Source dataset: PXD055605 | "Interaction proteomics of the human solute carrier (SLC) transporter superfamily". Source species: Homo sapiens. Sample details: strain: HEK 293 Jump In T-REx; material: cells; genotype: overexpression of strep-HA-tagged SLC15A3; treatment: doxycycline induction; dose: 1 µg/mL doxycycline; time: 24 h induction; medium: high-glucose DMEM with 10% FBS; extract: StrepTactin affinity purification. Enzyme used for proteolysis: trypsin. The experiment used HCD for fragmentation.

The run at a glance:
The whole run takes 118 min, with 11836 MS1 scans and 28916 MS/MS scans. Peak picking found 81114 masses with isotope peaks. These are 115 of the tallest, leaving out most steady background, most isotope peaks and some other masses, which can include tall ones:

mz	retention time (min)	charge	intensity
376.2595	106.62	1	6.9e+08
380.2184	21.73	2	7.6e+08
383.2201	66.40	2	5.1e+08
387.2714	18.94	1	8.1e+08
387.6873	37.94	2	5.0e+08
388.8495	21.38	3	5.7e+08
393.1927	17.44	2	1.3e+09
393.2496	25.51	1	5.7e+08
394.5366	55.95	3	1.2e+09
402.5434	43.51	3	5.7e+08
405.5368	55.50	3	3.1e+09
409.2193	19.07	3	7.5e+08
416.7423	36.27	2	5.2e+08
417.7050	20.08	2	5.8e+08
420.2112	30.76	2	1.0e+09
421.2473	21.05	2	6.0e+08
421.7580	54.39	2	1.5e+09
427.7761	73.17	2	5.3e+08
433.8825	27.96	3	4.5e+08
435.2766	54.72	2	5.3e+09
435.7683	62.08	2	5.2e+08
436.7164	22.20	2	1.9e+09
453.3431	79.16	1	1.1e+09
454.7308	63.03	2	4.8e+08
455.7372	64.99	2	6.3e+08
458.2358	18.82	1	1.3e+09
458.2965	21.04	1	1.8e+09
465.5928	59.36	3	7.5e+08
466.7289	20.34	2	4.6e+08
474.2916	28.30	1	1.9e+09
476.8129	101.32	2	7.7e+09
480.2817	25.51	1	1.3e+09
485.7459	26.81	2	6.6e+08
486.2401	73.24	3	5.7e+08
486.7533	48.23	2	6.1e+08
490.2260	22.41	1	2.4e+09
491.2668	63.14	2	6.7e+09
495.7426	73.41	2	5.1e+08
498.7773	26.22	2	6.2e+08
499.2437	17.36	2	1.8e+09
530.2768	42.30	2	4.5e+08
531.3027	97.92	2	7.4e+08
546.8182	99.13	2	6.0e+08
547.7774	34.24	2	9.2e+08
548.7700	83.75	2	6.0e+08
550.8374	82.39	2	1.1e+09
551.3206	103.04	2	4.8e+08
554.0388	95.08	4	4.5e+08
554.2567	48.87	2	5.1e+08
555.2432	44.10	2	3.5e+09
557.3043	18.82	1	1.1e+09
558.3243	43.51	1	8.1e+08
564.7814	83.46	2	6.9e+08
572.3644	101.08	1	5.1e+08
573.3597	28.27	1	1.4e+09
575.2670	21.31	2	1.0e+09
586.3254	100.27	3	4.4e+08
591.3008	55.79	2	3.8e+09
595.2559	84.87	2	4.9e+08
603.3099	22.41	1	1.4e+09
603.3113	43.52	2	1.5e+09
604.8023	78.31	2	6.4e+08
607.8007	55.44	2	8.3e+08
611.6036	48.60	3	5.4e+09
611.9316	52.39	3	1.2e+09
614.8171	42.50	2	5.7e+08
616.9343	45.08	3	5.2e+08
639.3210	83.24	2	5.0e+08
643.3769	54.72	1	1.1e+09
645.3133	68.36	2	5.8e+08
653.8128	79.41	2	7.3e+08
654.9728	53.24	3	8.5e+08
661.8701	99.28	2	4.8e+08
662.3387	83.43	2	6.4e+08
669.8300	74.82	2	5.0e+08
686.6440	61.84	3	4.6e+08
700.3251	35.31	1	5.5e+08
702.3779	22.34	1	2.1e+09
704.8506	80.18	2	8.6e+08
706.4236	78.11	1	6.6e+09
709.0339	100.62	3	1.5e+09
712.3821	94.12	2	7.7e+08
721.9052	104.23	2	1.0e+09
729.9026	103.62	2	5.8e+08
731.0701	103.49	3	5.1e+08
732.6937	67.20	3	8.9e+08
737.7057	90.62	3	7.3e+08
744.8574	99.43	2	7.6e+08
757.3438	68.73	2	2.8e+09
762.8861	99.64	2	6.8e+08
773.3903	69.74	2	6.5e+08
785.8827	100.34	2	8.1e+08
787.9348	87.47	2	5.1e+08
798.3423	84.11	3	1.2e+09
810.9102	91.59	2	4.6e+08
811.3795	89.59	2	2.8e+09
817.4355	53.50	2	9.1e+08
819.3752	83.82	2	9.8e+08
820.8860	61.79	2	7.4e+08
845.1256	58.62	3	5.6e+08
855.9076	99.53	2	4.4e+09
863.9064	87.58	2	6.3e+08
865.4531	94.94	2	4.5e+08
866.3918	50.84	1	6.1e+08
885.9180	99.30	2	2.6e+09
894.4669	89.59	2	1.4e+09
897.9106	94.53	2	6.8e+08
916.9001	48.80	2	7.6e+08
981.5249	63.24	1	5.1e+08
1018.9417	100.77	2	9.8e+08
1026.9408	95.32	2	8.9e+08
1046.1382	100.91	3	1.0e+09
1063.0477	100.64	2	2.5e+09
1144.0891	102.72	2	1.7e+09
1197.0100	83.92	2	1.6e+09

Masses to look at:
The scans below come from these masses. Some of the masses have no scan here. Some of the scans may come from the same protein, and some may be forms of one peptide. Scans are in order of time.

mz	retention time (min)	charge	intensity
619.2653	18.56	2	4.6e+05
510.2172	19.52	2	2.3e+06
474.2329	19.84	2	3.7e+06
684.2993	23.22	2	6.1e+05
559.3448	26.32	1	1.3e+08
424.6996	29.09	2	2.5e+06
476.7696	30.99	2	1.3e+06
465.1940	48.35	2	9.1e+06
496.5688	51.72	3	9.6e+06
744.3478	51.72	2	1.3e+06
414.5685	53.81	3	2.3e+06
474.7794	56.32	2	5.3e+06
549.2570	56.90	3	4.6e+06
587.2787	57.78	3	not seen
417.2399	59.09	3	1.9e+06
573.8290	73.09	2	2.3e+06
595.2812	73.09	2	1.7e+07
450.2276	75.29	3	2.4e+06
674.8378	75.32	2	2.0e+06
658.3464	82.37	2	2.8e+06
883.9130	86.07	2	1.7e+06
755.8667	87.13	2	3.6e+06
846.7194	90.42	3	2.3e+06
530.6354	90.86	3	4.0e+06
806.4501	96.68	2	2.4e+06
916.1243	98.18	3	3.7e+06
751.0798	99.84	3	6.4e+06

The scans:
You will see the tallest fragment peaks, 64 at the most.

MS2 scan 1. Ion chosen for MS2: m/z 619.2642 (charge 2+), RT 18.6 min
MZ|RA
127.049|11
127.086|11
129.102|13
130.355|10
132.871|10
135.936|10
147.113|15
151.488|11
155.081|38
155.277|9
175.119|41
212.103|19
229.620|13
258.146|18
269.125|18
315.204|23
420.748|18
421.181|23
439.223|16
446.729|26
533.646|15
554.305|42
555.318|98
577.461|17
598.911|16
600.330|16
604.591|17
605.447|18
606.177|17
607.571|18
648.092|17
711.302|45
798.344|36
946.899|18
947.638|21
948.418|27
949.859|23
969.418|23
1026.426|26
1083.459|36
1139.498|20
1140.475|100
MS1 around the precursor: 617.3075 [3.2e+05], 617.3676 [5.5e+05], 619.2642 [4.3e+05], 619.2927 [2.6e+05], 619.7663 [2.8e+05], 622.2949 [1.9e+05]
Hits:
  PGGGGGGSGSSSMSR [0.99]
Explained peaks: y14+ = 1140.48 | y7+ = 711.30 | y1+ = 175.12 | b2+ = 155.08 | y13+ = 1083.46 | y8+ = 798.34 | y12+ = 1026.43 | y11+ = 969.42 | b3+ = 212.10 | b4+ = 269.13 | a2+ = 127.09

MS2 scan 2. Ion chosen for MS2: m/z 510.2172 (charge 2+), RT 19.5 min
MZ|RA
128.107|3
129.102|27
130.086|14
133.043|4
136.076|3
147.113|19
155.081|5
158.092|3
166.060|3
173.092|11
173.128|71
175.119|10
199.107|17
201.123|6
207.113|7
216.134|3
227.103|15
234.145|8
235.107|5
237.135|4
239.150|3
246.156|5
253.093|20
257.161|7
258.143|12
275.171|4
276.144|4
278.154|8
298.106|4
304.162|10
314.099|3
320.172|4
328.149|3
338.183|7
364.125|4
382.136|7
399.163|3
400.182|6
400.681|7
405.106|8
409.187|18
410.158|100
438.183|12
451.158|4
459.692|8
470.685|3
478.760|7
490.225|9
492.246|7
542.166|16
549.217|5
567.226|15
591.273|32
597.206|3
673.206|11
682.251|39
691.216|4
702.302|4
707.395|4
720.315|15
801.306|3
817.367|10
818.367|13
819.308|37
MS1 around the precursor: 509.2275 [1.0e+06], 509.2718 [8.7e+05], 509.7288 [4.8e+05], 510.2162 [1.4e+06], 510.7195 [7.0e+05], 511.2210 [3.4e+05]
Hits:
  TVHDEC(+57.02)MK [0.99]
Explained peaks: y6++ = 410.16 | a2+ = 173.13 | y5+ = 682.25 | y6+ = 819.31 | y1-H2O+ = 129.10 | HD internal = 253.09 | y1+ = 147.11 | HDEC(+57.02) internal = 542.17 | y4+ = 567.23 | y1-NH3+ = 130.09 | y3+ = 438.18 | DEC(+57.02) internal = 405.11 | y2+ = 278.15 | y7++ = 459.69 | b3+ = 338.18 | HDE internal = 382.14 | b2+ = 201.12 | y4-H2O+ = 549.22 | HDE-H2O internal = 364.13 | VH internal = 237.14 | immonium C(cam) = 133.04 | b3-H2O+ = 320.17 | y6-H2O+ = 801.31
Probable second peptide in the scan: EAPETGEER (2+, m/z 509.23): y1+ = 175.12 | y2+ = 304.16 | y4+ = 490.23 | y5+ = 591.27 | y6+ = 720.32 | y7+ = 817.37

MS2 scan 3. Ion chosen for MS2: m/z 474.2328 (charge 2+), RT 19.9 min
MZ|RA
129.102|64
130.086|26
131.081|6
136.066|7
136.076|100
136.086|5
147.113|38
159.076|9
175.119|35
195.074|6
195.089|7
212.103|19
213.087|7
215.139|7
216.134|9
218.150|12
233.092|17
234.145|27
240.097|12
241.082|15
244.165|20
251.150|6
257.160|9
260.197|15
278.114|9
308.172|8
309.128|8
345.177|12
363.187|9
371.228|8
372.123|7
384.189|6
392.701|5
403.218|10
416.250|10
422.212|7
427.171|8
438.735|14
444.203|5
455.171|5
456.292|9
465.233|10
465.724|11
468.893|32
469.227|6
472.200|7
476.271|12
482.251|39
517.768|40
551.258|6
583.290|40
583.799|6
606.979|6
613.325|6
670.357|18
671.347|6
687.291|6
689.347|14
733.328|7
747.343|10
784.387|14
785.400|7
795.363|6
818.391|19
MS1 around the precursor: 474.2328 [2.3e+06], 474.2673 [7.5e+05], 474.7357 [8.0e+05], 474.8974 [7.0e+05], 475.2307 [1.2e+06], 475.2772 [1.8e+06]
Hits:
  YNGHIESK [0.99]
Explained peaks: immonium Y = 136.08 | y1-H2O+ = 129.10 | y1+ = 147.11 | y2+ = 234.15 | y1-NH3+ = 130.09 | y6+ = 670.36 | y7+ = 784.39 | y3-H2O+ = 345.18 | y4+ = 476.27 | p-NH3++ = 465.72 | p-H2O++ = 465.23 | b2+ = 278.11 | y3+ = 363.19 | y2-H2O+ = 216.13 | GHI internal = 308.17 | NGH internal = 309.13 | b4+ = 472.20 | NGHI internal = 422.21 | y5+ = 613.33 | y7-NH3++ = 384.19 | y7++ = 392.70 | b4-NH3+ = 455.17

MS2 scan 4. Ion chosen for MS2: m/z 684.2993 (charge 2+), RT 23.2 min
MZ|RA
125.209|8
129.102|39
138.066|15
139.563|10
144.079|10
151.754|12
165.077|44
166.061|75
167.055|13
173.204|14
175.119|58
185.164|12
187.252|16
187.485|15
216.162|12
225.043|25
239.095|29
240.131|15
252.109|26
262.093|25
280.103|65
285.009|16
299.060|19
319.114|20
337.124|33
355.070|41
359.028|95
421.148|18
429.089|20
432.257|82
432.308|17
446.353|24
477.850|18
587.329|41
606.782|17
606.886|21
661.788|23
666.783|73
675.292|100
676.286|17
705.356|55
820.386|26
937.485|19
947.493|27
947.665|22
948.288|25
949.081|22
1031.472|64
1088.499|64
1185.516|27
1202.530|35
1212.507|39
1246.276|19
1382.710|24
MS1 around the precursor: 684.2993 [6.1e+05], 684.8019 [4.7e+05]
Hits:
  (+27.99)-HNGPNDASDGTVR [0.90]
Explained peaks: p-H2O++ = 675.29 | y4+ = 432.26 | b1+ = 166.06 | b2+ = 280.10 | y10+ = 1031.47 | y11+ = 1088.50 | y1+ = 175.12 | y7+ = 705.36 | y12+ = 1202.53 | b3+ = 337.12 | y12-NH3+ = 1185.52 | a2+ = 252.11 | y8+ = 820.39 | b2-H2O+ = 262.09 | b3-H2O+ = 319.11 | a1+ = 138.07

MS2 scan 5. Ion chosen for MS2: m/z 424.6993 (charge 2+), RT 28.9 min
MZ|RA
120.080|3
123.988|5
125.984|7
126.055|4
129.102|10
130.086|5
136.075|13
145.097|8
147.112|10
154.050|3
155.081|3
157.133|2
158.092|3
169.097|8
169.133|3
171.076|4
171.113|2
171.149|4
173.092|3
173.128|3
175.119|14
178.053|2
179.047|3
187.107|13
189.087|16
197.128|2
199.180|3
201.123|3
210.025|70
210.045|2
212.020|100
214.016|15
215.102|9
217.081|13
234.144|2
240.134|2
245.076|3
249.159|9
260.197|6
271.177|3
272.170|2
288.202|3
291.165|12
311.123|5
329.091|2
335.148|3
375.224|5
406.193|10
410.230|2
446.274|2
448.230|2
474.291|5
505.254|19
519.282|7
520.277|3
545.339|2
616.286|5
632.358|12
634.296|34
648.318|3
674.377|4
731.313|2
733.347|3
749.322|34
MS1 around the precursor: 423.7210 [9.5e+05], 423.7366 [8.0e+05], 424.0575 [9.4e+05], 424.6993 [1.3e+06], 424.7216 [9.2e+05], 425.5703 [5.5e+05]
Hits:
  VDEGC(+57.02)LR [0.99]
Explained peaks: y6+ = 749.32 | y5+ = 634.30 | y4+ = 505.25 | y1+ = 175.12 | a2+ = 187.11 | b2+ = 215.10 | y5-H2O+ = 616.29 | y2+ = 288.20 | y2-NH3+ = 271.18 | y1-NH3+ = 158.09 | y3+ = 448.23 | y6-H2O+ = 731.31

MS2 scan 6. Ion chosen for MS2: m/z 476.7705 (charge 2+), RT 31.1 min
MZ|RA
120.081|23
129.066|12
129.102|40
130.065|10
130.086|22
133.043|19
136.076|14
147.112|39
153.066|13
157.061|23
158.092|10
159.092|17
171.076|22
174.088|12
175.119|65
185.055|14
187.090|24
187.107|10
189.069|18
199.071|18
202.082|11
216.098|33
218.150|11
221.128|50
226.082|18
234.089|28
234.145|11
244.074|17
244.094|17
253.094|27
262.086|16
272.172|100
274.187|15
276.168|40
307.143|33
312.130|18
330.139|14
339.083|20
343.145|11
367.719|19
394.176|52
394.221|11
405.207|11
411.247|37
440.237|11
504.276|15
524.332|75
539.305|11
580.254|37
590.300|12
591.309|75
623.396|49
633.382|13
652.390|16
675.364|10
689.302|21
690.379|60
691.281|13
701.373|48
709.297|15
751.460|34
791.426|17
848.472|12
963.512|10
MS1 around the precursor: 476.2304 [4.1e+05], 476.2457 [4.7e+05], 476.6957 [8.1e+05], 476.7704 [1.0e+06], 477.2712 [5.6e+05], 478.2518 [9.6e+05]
Hits:
  NSQVLHVR [0.99]
Explained peaks: y4+ = 524.33 | y1+ = 175.12 | y5+ = 623.40 | y3+ = 411.25 | y6+ = 751.46 | y6-NH3++ = 367.72 | b3-H2O+ = 312.13 | y2+ = 274.19 | b2-NH3+ = 185.06 | b3+ = 330.14 | a2+ = 174.09 | y3-NH3+ = 394.22 | b2+ = 202.08 | y1-NH3+ = 158.09

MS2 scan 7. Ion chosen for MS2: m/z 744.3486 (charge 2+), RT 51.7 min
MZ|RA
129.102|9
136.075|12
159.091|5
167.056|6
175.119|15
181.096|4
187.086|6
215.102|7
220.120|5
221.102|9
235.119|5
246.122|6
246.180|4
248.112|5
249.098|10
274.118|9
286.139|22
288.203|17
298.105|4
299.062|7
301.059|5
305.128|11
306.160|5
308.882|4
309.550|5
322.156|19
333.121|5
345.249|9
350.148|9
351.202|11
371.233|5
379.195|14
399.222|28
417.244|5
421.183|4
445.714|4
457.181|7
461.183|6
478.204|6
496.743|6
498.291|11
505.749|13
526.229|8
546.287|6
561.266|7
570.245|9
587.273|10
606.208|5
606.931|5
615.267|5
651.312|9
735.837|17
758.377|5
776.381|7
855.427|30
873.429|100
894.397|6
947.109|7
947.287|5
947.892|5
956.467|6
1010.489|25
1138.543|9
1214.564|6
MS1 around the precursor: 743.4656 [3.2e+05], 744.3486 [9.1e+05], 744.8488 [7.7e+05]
Hits:
  WYQHPTEEELR [0.99]
Explained peaks: y7+ = 873.43 | y7-H2O+ = 855.43 | y8+ = 1010.49 | a2+ = 322.16 | p-NH3++ = 735.84 | y2+ = 288.20 | y1+ = 175.12 | y8++ = 505.75 | immonium Y = 136.08 | a4+ = 587.27 | y9+ = 1138.54 | b2+ = 350.15 | y10++ = 651.31 | y6+ = 776.38 | y9-NH3++ = 561.27 | b3+ = 478.20 | b3-NH3+ = 461.18 | y4+ = 546.29 | y8-H2O++ = 496.74 | HP internal = 235.12 | y3+ = 417.24 | immonium W = 159.09 | b4+ = 615.27 | y6-H2O+ = 758.38

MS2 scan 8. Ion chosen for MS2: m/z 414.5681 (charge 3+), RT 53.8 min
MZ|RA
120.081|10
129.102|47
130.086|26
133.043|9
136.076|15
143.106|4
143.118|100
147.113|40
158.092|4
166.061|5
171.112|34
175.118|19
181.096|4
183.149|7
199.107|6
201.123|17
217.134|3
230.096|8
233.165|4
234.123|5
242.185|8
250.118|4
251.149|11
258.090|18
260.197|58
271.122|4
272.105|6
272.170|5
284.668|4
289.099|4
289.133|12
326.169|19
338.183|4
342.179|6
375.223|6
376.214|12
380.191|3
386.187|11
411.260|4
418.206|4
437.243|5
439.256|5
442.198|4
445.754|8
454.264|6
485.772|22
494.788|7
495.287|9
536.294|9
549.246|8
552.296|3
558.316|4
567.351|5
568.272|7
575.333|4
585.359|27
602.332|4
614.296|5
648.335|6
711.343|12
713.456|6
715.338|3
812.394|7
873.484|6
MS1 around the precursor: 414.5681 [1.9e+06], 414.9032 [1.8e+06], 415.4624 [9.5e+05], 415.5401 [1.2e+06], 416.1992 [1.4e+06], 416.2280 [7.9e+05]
Hits:
  GITPC(+57.02)KPIDIK [0.99]
Explained peaks: a2+ = 143.12 | y2+ = 260.20 | y1-H2O+ = 129.10 | y1+ = 147.11 | b2+ = 171.11 | y5+ = 585.36 | y1-NH3+ = 130.09 | y8++ = 485.77 | PID internal = 326.17 | PC(+57.02) internal = 258.09 | C(+57.02)K internal = 289.13 | PC(+57.02)KPID internal = 711.34 | PC(+57.02)K internal = 386.19 | immonium C(cam) = 133.04 | y9++ = 536.29 | PC(+57.02)-CO internal = 230.10 | y2-H2O+ = 242.19 | y7+ = 873.48 | TP internal = 199.11 | y6+ = 713.46 | KPID internal = 454.26 | y3+ = 375.22 | y7++ = 437.24 | PIDI internal = 439.26 | y5-H2O+ = 567.35 | y5-NH3++ = 284.67 | TP-H2O internal = 181.10

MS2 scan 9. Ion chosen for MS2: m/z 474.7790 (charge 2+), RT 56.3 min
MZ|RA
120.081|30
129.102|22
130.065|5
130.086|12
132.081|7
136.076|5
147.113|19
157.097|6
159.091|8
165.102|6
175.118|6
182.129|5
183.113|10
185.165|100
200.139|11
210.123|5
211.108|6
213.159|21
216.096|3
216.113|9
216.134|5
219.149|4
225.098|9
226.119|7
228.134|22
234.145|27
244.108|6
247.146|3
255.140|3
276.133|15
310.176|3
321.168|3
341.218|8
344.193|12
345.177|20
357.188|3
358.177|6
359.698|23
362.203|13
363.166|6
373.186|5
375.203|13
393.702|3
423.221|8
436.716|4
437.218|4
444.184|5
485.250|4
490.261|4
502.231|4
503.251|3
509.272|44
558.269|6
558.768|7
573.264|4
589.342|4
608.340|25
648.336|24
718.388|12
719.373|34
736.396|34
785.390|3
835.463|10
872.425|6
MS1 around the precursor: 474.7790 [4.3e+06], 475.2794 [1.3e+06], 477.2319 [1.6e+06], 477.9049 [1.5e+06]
Hits:
  LVQVFQSK [0.99]
Explained peaks: a2+ = 185.17 | y4+ = 509.27 | y6+ = 736.40 | y6-NH3+ = 719.37 | immonium F = 120.08 | y2+ = 234.15 | y5+ = 608.34 | y6-H2O++ = 359.70 | y1-H2O+ = 129.10 | VQ internal = 228.13 | b2+ = 213.16 | y3-NH3+ = 345.18 | y1+ = 147.11 | FQ internal = 276.13 | y3+ = 362.20 | QVF internal = 375.20 | y6-H2O+ = 718.39 | y1-NH3+ = 130.09 | y3-H2O+ = 344.19 | VQ-CO internal = 200.14 | y7+ = 835.46 | b3+ = 341.22 | FQS internal = 363.17 | y2-H2O+ = 216.13 | VF-CO internal = 219.15 | QS internal = 216.10 | VF internal = 247.15 | y4++ = 255.14

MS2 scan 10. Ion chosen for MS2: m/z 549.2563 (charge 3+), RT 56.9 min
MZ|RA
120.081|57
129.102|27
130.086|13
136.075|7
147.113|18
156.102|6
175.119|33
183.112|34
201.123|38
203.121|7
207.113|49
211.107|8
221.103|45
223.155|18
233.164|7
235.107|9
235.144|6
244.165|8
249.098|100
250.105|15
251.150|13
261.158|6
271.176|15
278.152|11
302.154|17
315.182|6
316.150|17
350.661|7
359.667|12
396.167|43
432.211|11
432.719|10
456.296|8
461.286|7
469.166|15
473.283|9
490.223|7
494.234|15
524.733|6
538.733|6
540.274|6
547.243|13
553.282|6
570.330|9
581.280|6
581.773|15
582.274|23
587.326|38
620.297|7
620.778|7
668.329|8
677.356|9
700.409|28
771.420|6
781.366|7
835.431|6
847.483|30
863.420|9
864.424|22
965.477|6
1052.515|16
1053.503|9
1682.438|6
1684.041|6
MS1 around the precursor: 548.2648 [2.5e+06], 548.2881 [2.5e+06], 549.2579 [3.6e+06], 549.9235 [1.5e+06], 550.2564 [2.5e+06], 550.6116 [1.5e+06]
Hits:
  HINEHSFNNFQMK [0.99]
Explained peaks: immonium F = 120.08 | y1-H2O+ = 129.10 | a2+ = 223.16 | y1+ = 147.11 | b5++ = 316.15 | b4+ = 494.23 | b2+ = 251.15 | b9++ = 547.24 | y1-NH3+ = 130.09 | b6++ = 359.67 | y2+ = 278.15 | b6-H2O++ = 350.66 | b10++ = 620.78 | y6+ = 781.37 | b8++ = 490.22 | b9-NH3++ = 538.73 | y4+ = 553.28

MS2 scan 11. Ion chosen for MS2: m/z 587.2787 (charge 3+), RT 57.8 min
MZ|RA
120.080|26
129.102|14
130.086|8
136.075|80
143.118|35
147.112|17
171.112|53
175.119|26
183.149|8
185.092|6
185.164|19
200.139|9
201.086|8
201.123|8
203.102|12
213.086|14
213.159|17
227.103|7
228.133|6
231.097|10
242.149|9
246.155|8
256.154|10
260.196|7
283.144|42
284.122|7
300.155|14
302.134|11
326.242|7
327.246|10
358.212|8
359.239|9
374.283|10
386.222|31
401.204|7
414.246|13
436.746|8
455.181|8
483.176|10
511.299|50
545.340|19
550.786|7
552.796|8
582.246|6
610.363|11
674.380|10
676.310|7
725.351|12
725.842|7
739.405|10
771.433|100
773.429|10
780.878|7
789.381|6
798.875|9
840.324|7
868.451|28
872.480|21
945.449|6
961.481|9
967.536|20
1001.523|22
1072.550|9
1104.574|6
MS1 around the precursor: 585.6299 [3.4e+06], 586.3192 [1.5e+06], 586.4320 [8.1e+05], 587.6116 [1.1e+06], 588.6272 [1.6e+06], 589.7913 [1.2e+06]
Hits:
  YFANC(+57.02)HVEEVPPAAR [0.99]
Explained peaks: immonium Y = 136.08 | y5+ = 511.30 | a2+ = 283.14 | y8+ = 868.45 | y1+ = 175.12 | immonium F = 120.08 | y9+ = 967.54 | y4+ = 414.25 | y13++ = 725.35 | y6+ = 610.36 | ANC(+57.02)H internal = 483.18 | y7+ = 739.41 | y5++ = 256.15 | y14++ = 798.88 | y2+ = 246.16 | y10++ = 552.80 | y10+ = 1104.57

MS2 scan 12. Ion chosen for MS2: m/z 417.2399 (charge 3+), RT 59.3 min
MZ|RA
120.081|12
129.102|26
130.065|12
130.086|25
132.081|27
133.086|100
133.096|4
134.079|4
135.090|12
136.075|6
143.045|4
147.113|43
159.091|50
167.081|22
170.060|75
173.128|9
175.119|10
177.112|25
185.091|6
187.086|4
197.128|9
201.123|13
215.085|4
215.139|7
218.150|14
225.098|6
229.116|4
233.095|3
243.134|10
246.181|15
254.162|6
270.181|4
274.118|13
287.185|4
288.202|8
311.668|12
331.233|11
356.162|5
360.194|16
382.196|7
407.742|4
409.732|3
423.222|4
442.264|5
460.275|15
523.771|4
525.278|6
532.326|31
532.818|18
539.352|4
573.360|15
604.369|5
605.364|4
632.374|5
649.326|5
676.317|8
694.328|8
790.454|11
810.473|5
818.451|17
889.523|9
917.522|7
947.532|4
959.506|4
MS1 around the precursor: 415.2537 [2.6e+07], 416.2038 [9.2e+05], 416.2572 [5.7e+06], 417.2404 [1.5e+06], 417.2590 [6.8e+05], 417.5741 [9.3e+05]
Hits:
  WPRPSSPPVVK [0.99]
Explained peaks: immonium W = 159.09 | y1+ = 147.11 | y1-H2O+ = 129.10 | y1-NH3+ = 130.09 | y2+ = 246.18 | y3++ = 173.13 | b6-NH3+ = 694.33 | PRPSS internal = 525.28 | y8+ = 810.47 | y5++ = 270.18 | y5+ = 539.35

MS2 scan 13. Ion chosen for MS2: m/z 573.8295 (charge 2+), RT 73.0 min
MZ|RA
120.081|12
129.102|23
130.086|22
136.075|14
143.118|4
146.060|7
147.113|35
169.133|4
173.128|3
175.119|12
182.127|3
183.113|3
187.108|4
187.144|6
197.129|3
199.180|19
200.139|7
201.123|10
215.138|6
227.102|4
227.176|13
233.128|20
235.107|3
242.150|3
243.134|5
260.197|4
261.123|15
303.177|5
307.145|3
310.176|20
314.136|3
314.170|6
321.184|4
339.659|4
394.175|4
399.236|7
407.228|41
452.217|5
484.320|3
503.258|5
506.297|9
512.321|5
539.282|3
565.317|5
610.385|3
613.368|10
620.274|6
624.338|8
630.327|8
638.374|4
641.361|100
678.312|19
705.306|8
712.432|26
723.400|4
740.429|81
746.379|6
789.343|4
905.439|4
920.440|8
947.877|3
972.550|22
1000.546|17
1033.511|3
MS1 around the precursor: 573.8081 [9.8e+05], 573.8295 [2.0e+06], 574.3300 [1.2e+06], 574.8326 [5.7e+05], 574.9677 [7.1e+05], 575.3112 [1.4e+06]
Hits:
  RLEIEVPYK [0.99]
Explained peaks: b5+ = 641.36 | b6+ = 740.43 | y3+ = 407.23 | y1+ = 147.11 | a6+ = 712.43 | y1-H2O+ = 129.10 | a8+ = 972.55 | y1-NH3+ = 130.09 | y2+ = 310.18 | PY-CO internal = 233.13 | b8+ = 1000.55 | PY internal = 261.12 | immonium Y = 136.08 | a5+ = 613.37 | y4+ = 506.30 | b5-NH3+ = 624.34 | b3+ = 399.24 | LE-CO internal = 215.14 | b4+ = 512.32 | LE internal = 243.13 | p-NH3++ = 565.32 | b5++ = 321.18 | b6-NH3+ = 723.40 | VP-CO internal = 169.13 | VP internal = 197.13 | a4+ = 484.32

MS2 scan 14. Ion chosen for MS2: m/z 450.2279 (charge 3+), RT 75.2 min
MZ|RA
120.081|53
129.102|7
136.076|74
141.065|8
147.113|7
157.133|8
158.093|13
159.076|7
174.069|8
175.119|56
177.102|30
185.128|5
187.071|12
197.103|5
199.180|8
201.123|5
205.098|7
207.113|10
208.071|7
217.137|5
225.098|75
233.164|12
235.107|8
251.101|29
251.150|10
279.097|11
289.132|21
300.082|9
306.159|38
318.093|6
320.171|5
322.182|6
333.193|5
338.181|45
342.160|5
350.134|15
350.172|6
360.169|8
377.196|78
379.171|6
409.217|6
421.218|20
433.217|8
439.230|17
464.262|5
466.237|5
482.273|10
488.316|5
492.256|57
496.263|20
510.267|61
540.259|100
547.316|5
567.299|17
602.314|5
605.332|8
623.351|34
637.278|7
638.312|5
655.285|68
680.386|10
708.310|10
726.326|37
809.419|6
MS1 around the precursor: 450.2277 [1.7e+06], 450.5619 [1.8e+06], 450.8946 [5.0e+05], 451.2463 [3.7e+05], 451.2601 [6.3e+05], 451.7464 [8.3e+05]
Hits:
  SHITALADYAMR [0.99]
Explained peaks: y4+ = 540.26 | y3+ = 377.20 | b2+ = 225.10 | immonium Y = 136.08 | y5+ = 655.29 | b5+ = 510.27 | b5-H2O+ = 492.26 | y1+ = 175.12 | b3+ = 338.18 | y2+ = 306.16 | y6+ = 726.33 | b6+ = 623.35 | DY-CO internal = 251.10 | y2-NH3+ = 289.13 | b4-H2O+ = 421.22 | b4+ = 439.23 | ADY internal = 350.13 | y1-NH3+ = 158.09 | AD internal = 187.07 | DY internal = 279.10 | YA-CO internal = 207.11 | HI internal = 251.15 | y6-H2O+ = 708.31 | a5+ = 482.27 | YA internal = 235.11 | y3-NH3+ = 360.17 | AL-CO internal = 157.13 | AD-CO internal = 159.08 | y5-H2O+ = 637.28 | b8+ = 809.42 | AL internal = 185.13 | b3-H2O+ = 320.17 | a2+ = 197.10

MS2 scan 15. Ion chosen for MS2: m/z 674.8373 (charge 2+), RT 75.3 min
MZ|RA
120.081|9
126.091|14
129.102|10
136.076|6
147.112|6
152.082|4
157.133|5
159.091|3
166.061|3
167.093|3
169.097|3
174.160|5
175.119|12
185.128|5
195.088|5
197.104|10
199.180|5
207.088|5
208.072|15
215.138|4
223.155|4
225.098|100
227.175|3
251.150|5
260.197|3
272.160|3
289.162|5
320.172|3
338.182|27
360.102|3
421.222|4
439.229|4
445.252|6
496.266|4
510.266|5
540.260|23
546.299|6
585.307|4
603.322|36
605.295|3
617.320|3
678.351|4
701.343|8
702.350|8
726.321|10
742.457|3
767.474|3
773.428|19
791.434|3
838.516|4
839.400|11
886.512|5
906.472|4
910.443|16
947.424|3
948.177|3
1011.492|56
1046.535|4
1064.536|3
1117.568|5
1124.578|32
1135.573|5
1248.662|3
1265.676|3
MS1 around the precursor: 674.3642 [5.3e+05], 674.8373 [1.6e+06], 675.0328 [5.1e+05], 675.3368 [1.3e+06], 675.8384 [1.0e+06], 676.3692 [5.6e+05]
The same neutral mass as scan 14, in a different charge state and at about the same time. Shared peaks include that scan's b2+, b3+, b4+, b5+, y1+, y4+ and y6+.
Hits:
  SHITALADYAMR [0.99]
Explained peaks: b2+ = 225.10 | y9+ = 1011.49 | y10+ = 1124.58 | b3+ = 338.18 | y4+ = 540.26 | y8+ = 910.44 | y1+ = 175.12 | y7+ = 839.40 | y6+ = 726.32 | a2+ = 197.10 | immonium Y = 136.08 | AL-CO internal = 157.13 | b5+ = 510.27 | b2-H2O+ = 207.09 | AL internal = 185.13 | HI internal = 251.15 | IT internal = 215.14 | b4-H2O+ = 421.22 | b4+ = 439.23 | HI-CO internal = 223.16 | b3-H2O+ = 320.17

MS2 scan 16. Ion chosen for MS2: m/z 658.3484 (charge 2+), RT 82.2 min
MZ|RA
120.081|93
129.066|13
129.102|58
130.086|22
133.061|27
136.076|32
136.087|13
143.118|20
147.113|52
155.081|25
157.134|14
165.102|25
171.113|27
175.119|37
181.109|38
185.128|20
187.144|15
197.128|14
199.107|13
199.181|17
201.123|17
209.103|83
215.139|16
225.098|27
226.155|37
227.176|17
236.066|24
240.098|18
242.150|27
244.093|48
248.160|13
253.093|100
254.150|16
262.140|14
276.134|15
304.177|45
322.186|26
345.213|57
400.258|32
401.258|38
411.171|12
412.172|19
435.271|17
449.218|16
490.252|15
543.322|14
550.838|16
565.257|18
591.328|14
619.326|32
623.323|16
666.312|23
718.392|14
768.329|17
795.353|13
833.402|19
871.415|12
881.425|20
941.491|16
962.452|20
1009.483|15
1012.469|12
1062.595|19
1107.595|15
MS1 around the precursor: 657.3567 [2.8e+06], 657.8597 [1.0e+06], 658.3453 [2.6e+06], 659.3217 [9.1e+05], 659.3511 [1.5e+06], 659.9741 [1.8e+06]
Hits:
  HALIIYDDLS(+27.99)K [0.90]
Explained peaks: b2+ = 209.10 | y1-H2O+ = 129.10 | y1+ = 147.11 | b3-H2O+ = 304.18 | a2+ = 181.11 | immonium Y = 136.08 | b3+ = 322.19 | y1-NH3+ = 130.09 | y7+ = 881.43 | b4+ = 435.27 | y4+ = 490.25 | y9+ = 1107.60 | y2+ = 262.14

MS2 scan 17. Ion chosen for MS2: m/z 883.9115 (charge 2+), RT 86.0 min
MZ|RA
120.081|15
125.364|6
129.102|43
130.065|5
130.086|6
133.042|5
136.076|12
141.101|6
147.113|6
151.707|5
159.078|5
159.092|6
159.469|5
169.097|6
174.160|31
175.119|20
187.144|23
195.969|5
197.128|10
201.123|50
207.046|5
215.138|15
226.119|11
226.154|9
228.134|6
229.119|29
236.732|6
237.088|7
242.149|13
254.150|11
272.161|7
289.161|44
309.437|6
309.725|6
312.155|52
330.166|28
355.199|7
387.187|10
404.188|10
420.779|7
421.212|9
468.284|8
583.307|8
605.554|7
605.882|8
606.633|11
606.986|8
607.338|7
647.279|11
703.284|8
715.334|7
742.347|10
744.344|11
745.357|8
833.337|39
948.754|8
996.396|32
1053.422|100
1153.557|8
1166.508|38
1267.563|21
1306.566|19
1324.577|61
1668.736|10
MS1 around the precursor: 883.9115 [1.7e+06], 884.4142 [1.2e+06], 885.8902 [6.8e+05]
Hits:
  DITLGTLGYGENEDNR [0.99]
Explained peaks: y9+ = 1053.42 | y12+ = 1324.58 | b3-H2O+ = 312.16 | a2+ = 201.12 | y2+ = 289.16 | y7+ = 833.34 | y10+ = 1166.51 | y8+ = 996.40 | b2+ = 229.12 | b3+ = 330.17 | IT-CO internal = 187.14 | y11+ = 1267.56 | y1+ = 175.12 | y12-H2O+ = 1306.57 | IT internal = 215.14 | immonium Y = 136.08 | y5+ = 647.28 | TLG-H2O internal = 254.15 | y3+ = 404.19 | IT-H2O internal = 197.13 | b6-H2O+ = 583.31 | TLG internal = 272.16

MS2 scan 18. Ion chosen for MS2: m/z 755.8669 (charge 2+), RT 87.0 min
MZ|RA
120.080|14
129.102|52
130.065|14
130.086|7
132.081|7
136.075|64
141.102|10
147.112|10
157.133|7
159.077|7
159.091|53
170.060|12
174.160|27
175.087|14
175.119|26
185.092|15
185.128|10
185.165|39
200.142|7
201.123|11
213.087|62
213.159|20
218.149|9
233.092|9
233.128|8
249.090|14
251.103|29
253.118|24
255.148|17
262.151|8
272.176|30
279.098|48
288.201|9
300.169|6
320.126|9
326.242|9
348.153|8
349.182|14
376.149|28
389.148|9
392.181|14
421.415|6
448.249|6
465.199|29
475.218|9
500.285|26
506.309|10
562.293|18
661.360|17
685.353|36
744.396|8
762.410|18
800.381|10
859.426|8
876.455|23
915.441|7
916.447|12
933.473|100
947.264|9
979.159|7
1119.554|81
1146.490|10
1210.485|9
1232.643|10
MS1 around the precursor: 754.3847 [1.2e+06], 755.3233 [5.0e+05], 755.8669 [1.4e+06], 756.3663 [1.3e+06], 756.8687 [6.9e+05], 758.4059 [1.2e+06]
Hits:
  YDIWGNTVNVSSR [0.99]
Explained peaks: y9+ = 933.47 | y10+ = 1119.55 | immonium Y = 136.08 | immonium W = 159.09 | b2+ = 279.10 | IW-CO internal = 272.18 | a2+ = 251.10 | y1+ = 175.12 | y8+ = 876.46 | y5+ = 562.29 | y7+ = 762.41 | y6+ = 661.36 | y3+ = 349.18 | b3+ = 392.18 | y9-NH3+ = 916.45 | TV internal = 201.12 | y11+ = 1232.64 | y2+ = 262.15 | y7-H2O+ = 744.40 | y8-NH3+ = 859.43 | y4+ = 448.25 | IW internal = 300.17

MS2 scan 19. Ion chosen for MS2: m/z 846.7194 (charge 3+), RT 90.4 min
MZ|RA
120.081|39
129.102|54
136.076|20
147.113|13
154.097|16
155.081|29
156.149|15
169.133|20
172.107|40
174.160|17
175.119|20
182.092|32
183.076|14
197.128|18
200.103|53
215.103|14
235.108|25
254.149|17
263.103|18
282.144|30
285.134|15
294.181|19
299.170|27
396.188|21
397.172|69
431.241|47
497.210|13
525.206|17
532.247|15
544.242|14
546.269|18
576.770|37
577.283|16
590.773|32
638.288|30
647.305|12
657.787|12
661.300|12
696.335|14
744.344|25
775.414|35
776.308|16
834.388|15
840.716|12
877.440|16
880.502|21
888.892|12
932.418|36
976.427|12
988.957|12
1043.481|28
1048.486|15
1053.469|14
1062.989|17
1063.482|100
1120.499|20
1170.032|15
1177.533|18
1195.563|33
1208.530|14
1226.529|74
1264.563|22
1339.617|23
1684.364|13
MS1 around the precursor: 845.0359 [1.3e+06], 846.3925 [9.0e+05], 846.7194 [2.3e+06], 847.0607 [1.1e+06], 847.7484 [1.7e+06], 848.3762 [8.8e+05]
Hits: not identified

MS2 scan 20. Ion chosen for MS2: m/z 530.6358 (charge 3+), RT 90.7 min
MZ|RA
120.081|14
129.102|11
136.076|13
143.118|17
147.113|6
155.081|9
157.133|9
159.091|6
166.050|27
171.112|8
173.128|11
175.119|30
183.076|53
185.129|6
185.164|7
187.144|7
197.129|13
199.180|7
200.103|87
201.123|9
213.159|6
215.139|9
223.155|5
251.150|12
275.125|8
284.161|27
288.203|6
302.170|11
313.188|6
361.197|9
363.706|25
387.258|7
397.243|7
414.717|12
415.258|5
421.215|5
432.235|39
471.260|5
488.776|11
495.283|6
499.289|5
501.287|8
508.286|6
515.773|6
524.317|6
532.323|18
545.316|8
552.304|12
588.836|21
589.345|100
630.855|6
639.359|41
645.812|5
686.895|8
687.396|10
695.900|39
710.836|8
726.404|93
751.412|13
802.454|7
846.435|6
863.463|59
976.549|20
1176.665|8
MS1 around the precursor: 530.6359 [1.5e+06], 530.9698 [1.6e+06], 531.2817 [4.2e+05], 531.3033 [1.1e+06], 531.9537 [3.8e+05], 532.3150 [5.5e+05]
Hits:
  AQLTSLLHHGPFLR [0.99]
Explained peaks: y5+ = 589.35 | y6+ = 726.40 | b2+ = 200.10 | y7+ = 863.46 | b2-NH3+ = 183.08 | y11++ = 639.36 | y12++ = 695.90 | y7++ = 432.24 | y1+ = 175.12 | LTS-H2O internal = 284.16 | y6++ = 363.71 | y10++ = 588.84 | y8+ = 976.55 | y4+ = 532.32 | immonium F = 120.08 | LT-H2O internal = 197.13 | y13-NH3++ = 751.41 | LH internal = 251.15 | LTS internal = 302.17 | y8++ = 488.78 | SL-CO internal = 173.13 | y12-H2O++ isotope = 687.40 | GP internal = 155.08 | LT internal = 215.14 | SL internal = 201.12 | y9++ = 545.32 | HH internal = 275.13 | y12-H2O++ = 686.90 | y10+ = 1176.67 | LT-CO internal = 187.14 | y2+ = 288.20 | y7-NH3+ = 846.44 | b3+ = 313.19 | LH-CO internal = 223.16 | LTSL internal = 415.26

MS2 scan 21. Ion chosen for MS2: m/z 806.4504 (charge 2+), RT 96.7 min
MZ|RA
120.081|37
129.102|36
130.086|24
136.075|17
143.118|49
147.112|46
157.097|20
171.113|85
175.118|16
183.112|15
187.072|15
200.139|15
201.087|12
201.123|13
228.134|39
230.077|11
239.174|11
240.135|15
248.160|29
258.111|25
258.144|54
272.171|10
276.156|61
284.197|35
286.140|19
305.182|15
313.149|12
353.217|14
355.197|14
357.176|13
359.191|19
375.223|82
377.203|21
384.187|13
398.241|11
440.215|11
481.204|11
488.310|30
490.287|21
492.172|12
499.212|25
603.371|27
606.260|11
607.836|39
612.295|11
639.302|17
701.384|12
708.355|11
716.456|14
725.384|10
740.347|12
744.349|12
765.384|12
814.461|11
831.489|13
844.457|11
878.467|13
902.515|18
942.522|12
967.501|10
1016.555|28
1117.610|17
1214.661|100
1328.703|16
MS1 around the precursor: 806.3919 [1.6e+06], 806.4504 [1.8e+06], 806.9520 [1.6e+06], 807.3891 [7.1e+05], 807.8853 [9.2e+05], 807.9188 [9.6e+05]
Hits:
  AVLNPTNADILIETK [0.99]
Explained peaks: y11+ = 1214.66 | b2+ = 171.11 | a2+ = 143.12 | y1+ = 147.11 | y11++ = 607.84 | LN internal = 228.13 | y1-H2O+ = 129.10 | b3+ = 284.20 | y2+ = 248.16 | y9+ = 1016.56 | y5+ = 603.37 | PTNAD internal = 499.21 | y1-NH3+ = 130.09 | y4+ = 490.29 | y3+ = 377.20 | y3-H2O+ = 359.19 | y8+ = 902.52 | y10+ = 1117.61 | y12+ = 1328.70 | LN-CO internal = 200.14 | AD internal = 187.07 | y6+ = 716.46 | PTNA internal = 384.19 | y7+ = 831.49 | NPT internal = 313.15 | y7-NH3+ = 814.46 | b4+ = 398.24 | PTNADI internal = 612.30

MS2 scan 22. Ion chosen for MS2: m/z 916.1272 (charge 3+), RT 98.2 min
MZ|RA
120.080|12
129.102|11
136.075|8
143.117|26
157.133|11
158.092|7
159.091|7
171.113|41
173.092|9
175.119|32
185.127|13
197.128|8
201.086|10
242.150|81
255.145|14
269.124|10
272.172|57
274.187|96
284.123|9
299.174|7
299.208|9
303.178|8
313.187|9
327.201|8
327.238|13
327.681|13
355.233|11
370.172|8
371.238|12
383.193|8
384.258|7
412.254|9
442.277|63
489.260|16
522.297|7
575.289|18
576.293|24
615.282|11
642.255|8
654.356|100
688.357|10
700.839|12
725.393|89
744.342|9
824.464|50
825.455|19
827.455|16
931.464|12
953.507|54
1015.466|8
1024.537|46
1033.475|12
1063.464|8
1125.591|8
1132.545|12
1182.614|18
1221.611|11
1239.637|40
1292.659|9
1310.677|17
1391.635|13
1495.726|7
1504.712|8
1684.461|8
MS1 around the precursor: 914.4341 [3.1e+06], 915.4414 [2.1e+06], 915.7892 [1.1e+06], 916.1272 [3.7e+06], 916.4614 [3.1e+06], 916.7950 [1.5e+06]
Hits:
  AVALGFEDTEVTTTAGGTAEVAPDAVPR isolated at M+1 [0.99]
Explained peaks: y6+ = 654.36 | y7+ = 725.39 | b3+ = 242.15 | y4+ = 442.28 | y2+ = 272.17 | y9+ = 953.51 | y8+ = 824.46 | y10+ = 1024.54 | b2+ = 171.11 | y13+ = 1239.64 | y1+ = 175.12 | a2+ = 143.12 | y12+ = 1182.61 | y14+ = 1310.68 | y2-NH3+ = 255.15 | a4+ = 327.24 | AL internal = 185.13 | y6++ = 327.68 | b10+ = 1033.48 | b11+ = 1132.55 | immonium F = 120.08 | y3+ = 371.24 | AL-CO internal = 157.13 | b4+ = 355.23 | y13-H2O+ = 1221.61 | AE internal = 201.09 | b7+ = 688.36 | TA internal = 173.09 | APD internal = 284.12 | b5+ = 412.25 | y14-H2O+ = 1292.66 | VP internal = 197.13 | b10-H2O+ = 1015.47 | VAPD internal = 383.19 | y11+ = 1125.59 | a5+ = 384.26 | y1-NH3+ = 158.09 | y16-NH3+ = 1495.73

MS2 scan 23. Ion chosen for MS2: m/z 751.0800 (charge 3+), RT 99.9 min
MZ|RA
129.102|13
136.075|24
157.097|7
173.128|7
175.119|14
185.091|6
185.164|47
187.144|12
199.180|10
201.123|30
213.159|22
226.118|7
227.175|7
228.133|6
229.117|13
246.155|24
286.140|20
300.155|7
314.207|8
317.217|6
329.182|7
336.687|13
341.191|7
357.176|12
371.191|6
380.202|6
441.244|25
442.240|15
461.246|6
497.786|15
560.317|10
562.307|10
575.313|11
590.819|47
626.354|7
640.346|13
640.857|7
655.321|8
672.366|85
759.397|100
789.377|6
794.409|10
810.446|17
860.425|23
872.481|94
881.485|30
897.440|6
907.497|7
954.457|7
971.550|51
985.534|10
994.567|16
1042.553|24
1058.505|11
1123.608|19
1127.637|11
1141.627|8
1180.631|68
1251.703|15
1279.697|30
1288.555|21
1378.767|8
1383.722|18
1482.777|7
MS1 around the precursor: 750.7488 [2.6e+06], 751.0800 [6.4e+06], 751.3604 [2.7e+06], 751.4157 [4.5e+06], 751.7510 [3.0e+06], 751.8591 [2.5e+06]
Hits:
  VEGAVSLLVGGQVGTETLVTHGK [0.90]
Explained peaks: a2+ = 201.12 | y10+ = 1042.55 | b3+ = 286.14 | y11-H2O+ = 1123.61 | y14+ = 1383.72 | y4+ = 442.24 | y1-H2O+ = 129.10 | b2+ = 229.12 | b4+ = 357.18 | y11-H2O++ = 562.31 | y9+ = 985.53 | y11+ = 1141.63 | y3+ = 341.19 | y15+ = 1482.78 | a4+ = 329.18
Probable second peptide in the scan: LLSRPQDALEGVVLSPSLEAR (3+, m/z 750.75): y1+ = 175.12 | b2+ = 227.18 | y2+ = 246.16 | b3+ = 314.21 | y5+ = 575.31 | y6+ = 672.37 | y7+ = 759.40 | b7+ = 810.45 | y8+ = 872.48 | b8+ = 881.49 | y9+ = 971.55 | b9+ = 994.57 | y11+ = 1127.64 | b11+ = 1180.63 | b12+ = 1279.70 | b13+ = 1378.77

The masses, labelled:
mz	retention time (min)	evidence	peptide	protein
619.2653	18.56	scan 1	PGGGGGGSGSSSMSR	ITPR1
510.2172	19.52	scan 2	TVHDEC(+57.02)MK	DGKE
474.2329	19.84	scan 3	YNGHIESK	TMEM161B
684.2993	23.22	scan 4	(+27.99)-HNGPNDASDGTVR	HNRNPH3
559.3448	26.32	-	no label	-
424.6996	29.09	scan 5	VDEGC(+57.02)LR	DGKE
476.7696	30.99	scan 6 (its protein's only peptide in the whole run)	NSQVLHVR	ENTPD7 (rests on one peptide)
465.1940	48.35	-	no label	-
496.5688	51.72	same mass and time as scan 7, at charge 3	WYQHPTEEELR	TMEM161B
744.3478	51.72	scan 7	WYQHPTEEELR	TMEM161B
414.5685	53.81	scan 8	GITPC(+57.02)KPIDIK	GNPAT
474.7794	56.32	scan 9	LVQVFQSK	ADCY6
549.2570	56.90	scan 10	HINEHSFNNFQMK	ADCY6
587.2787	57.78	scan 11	YFANC(+57.02)HVEEVPPAAR	DHRS13
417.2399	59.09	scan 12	WPRPSSPPVVK	SGPP2
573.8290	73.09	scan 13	RLEIEVPYK	SGPP2
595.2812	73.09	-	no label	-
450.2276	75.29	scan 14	SHITALADYAMR	ADCY6
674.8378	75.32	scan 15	SHITALADYAMR	ADCY6
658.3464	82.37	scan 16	HALIIYDDLS(+27.99)K	ATP5F1A
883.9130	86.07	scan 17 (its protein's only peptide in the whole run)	DITLGTLGYGENEDNR	MCOLN2 (rests on one peptide)
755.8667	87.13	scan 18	YDIWGNTVNVSSR	ADCY6
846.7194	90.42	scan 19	no label	-
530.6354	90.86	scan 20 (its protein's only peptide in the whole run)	AQLTSLLHHGPFLR	SLC16A13 (rests on one peptide)
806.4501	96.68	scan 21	AVLNPTNADILIETK	ITPR1
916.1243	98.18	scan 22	AVALGFEDTEVTTTAGGTAEVAPDAVPR isolated at M+1	ADCY6
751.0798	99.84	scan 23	VEGAVSLLVGGQVGTETLVTHGK	RHBDD3

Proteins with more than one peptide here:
- Scans 1 and 21: 2 peptides of Inositol 1,4,5-trisphosphate-gated calcium channel ITPR1 (ITPR1, Q14643). These scans cover residues 655-669 and 1781-1795 of its 2758 residues.
- Scans 2 and 5: 2 peptides of Diacylglycerol kinase epsilon (DGKE, P52429). These scans cover residues 94-100 and 162-169 of its 567 residues.
- Scans 3 and 7: 2 peptides of Transmembrane protein 161B (TMEM161B, Q8NDZ6). These scans cover residues 39-49 and 66-73 of its 487 residues.
- Scans 9, 10, 14, 15, 18 and 22: 5 peptides of Adenylate cyclase type 6 (ADCY6, O43306). These scans cover residues 86-113, 122-129, 1054-1065, 1072-1084 and 1104-1116 of its 1168 residues.
- Scans 12 and 13: 2 peptides of Sphingosine-1-phosphate phosphatase 2 (SGPP2, Q8IWX5). These scans cover residues 141-151 and 366-374 of its 399 residues.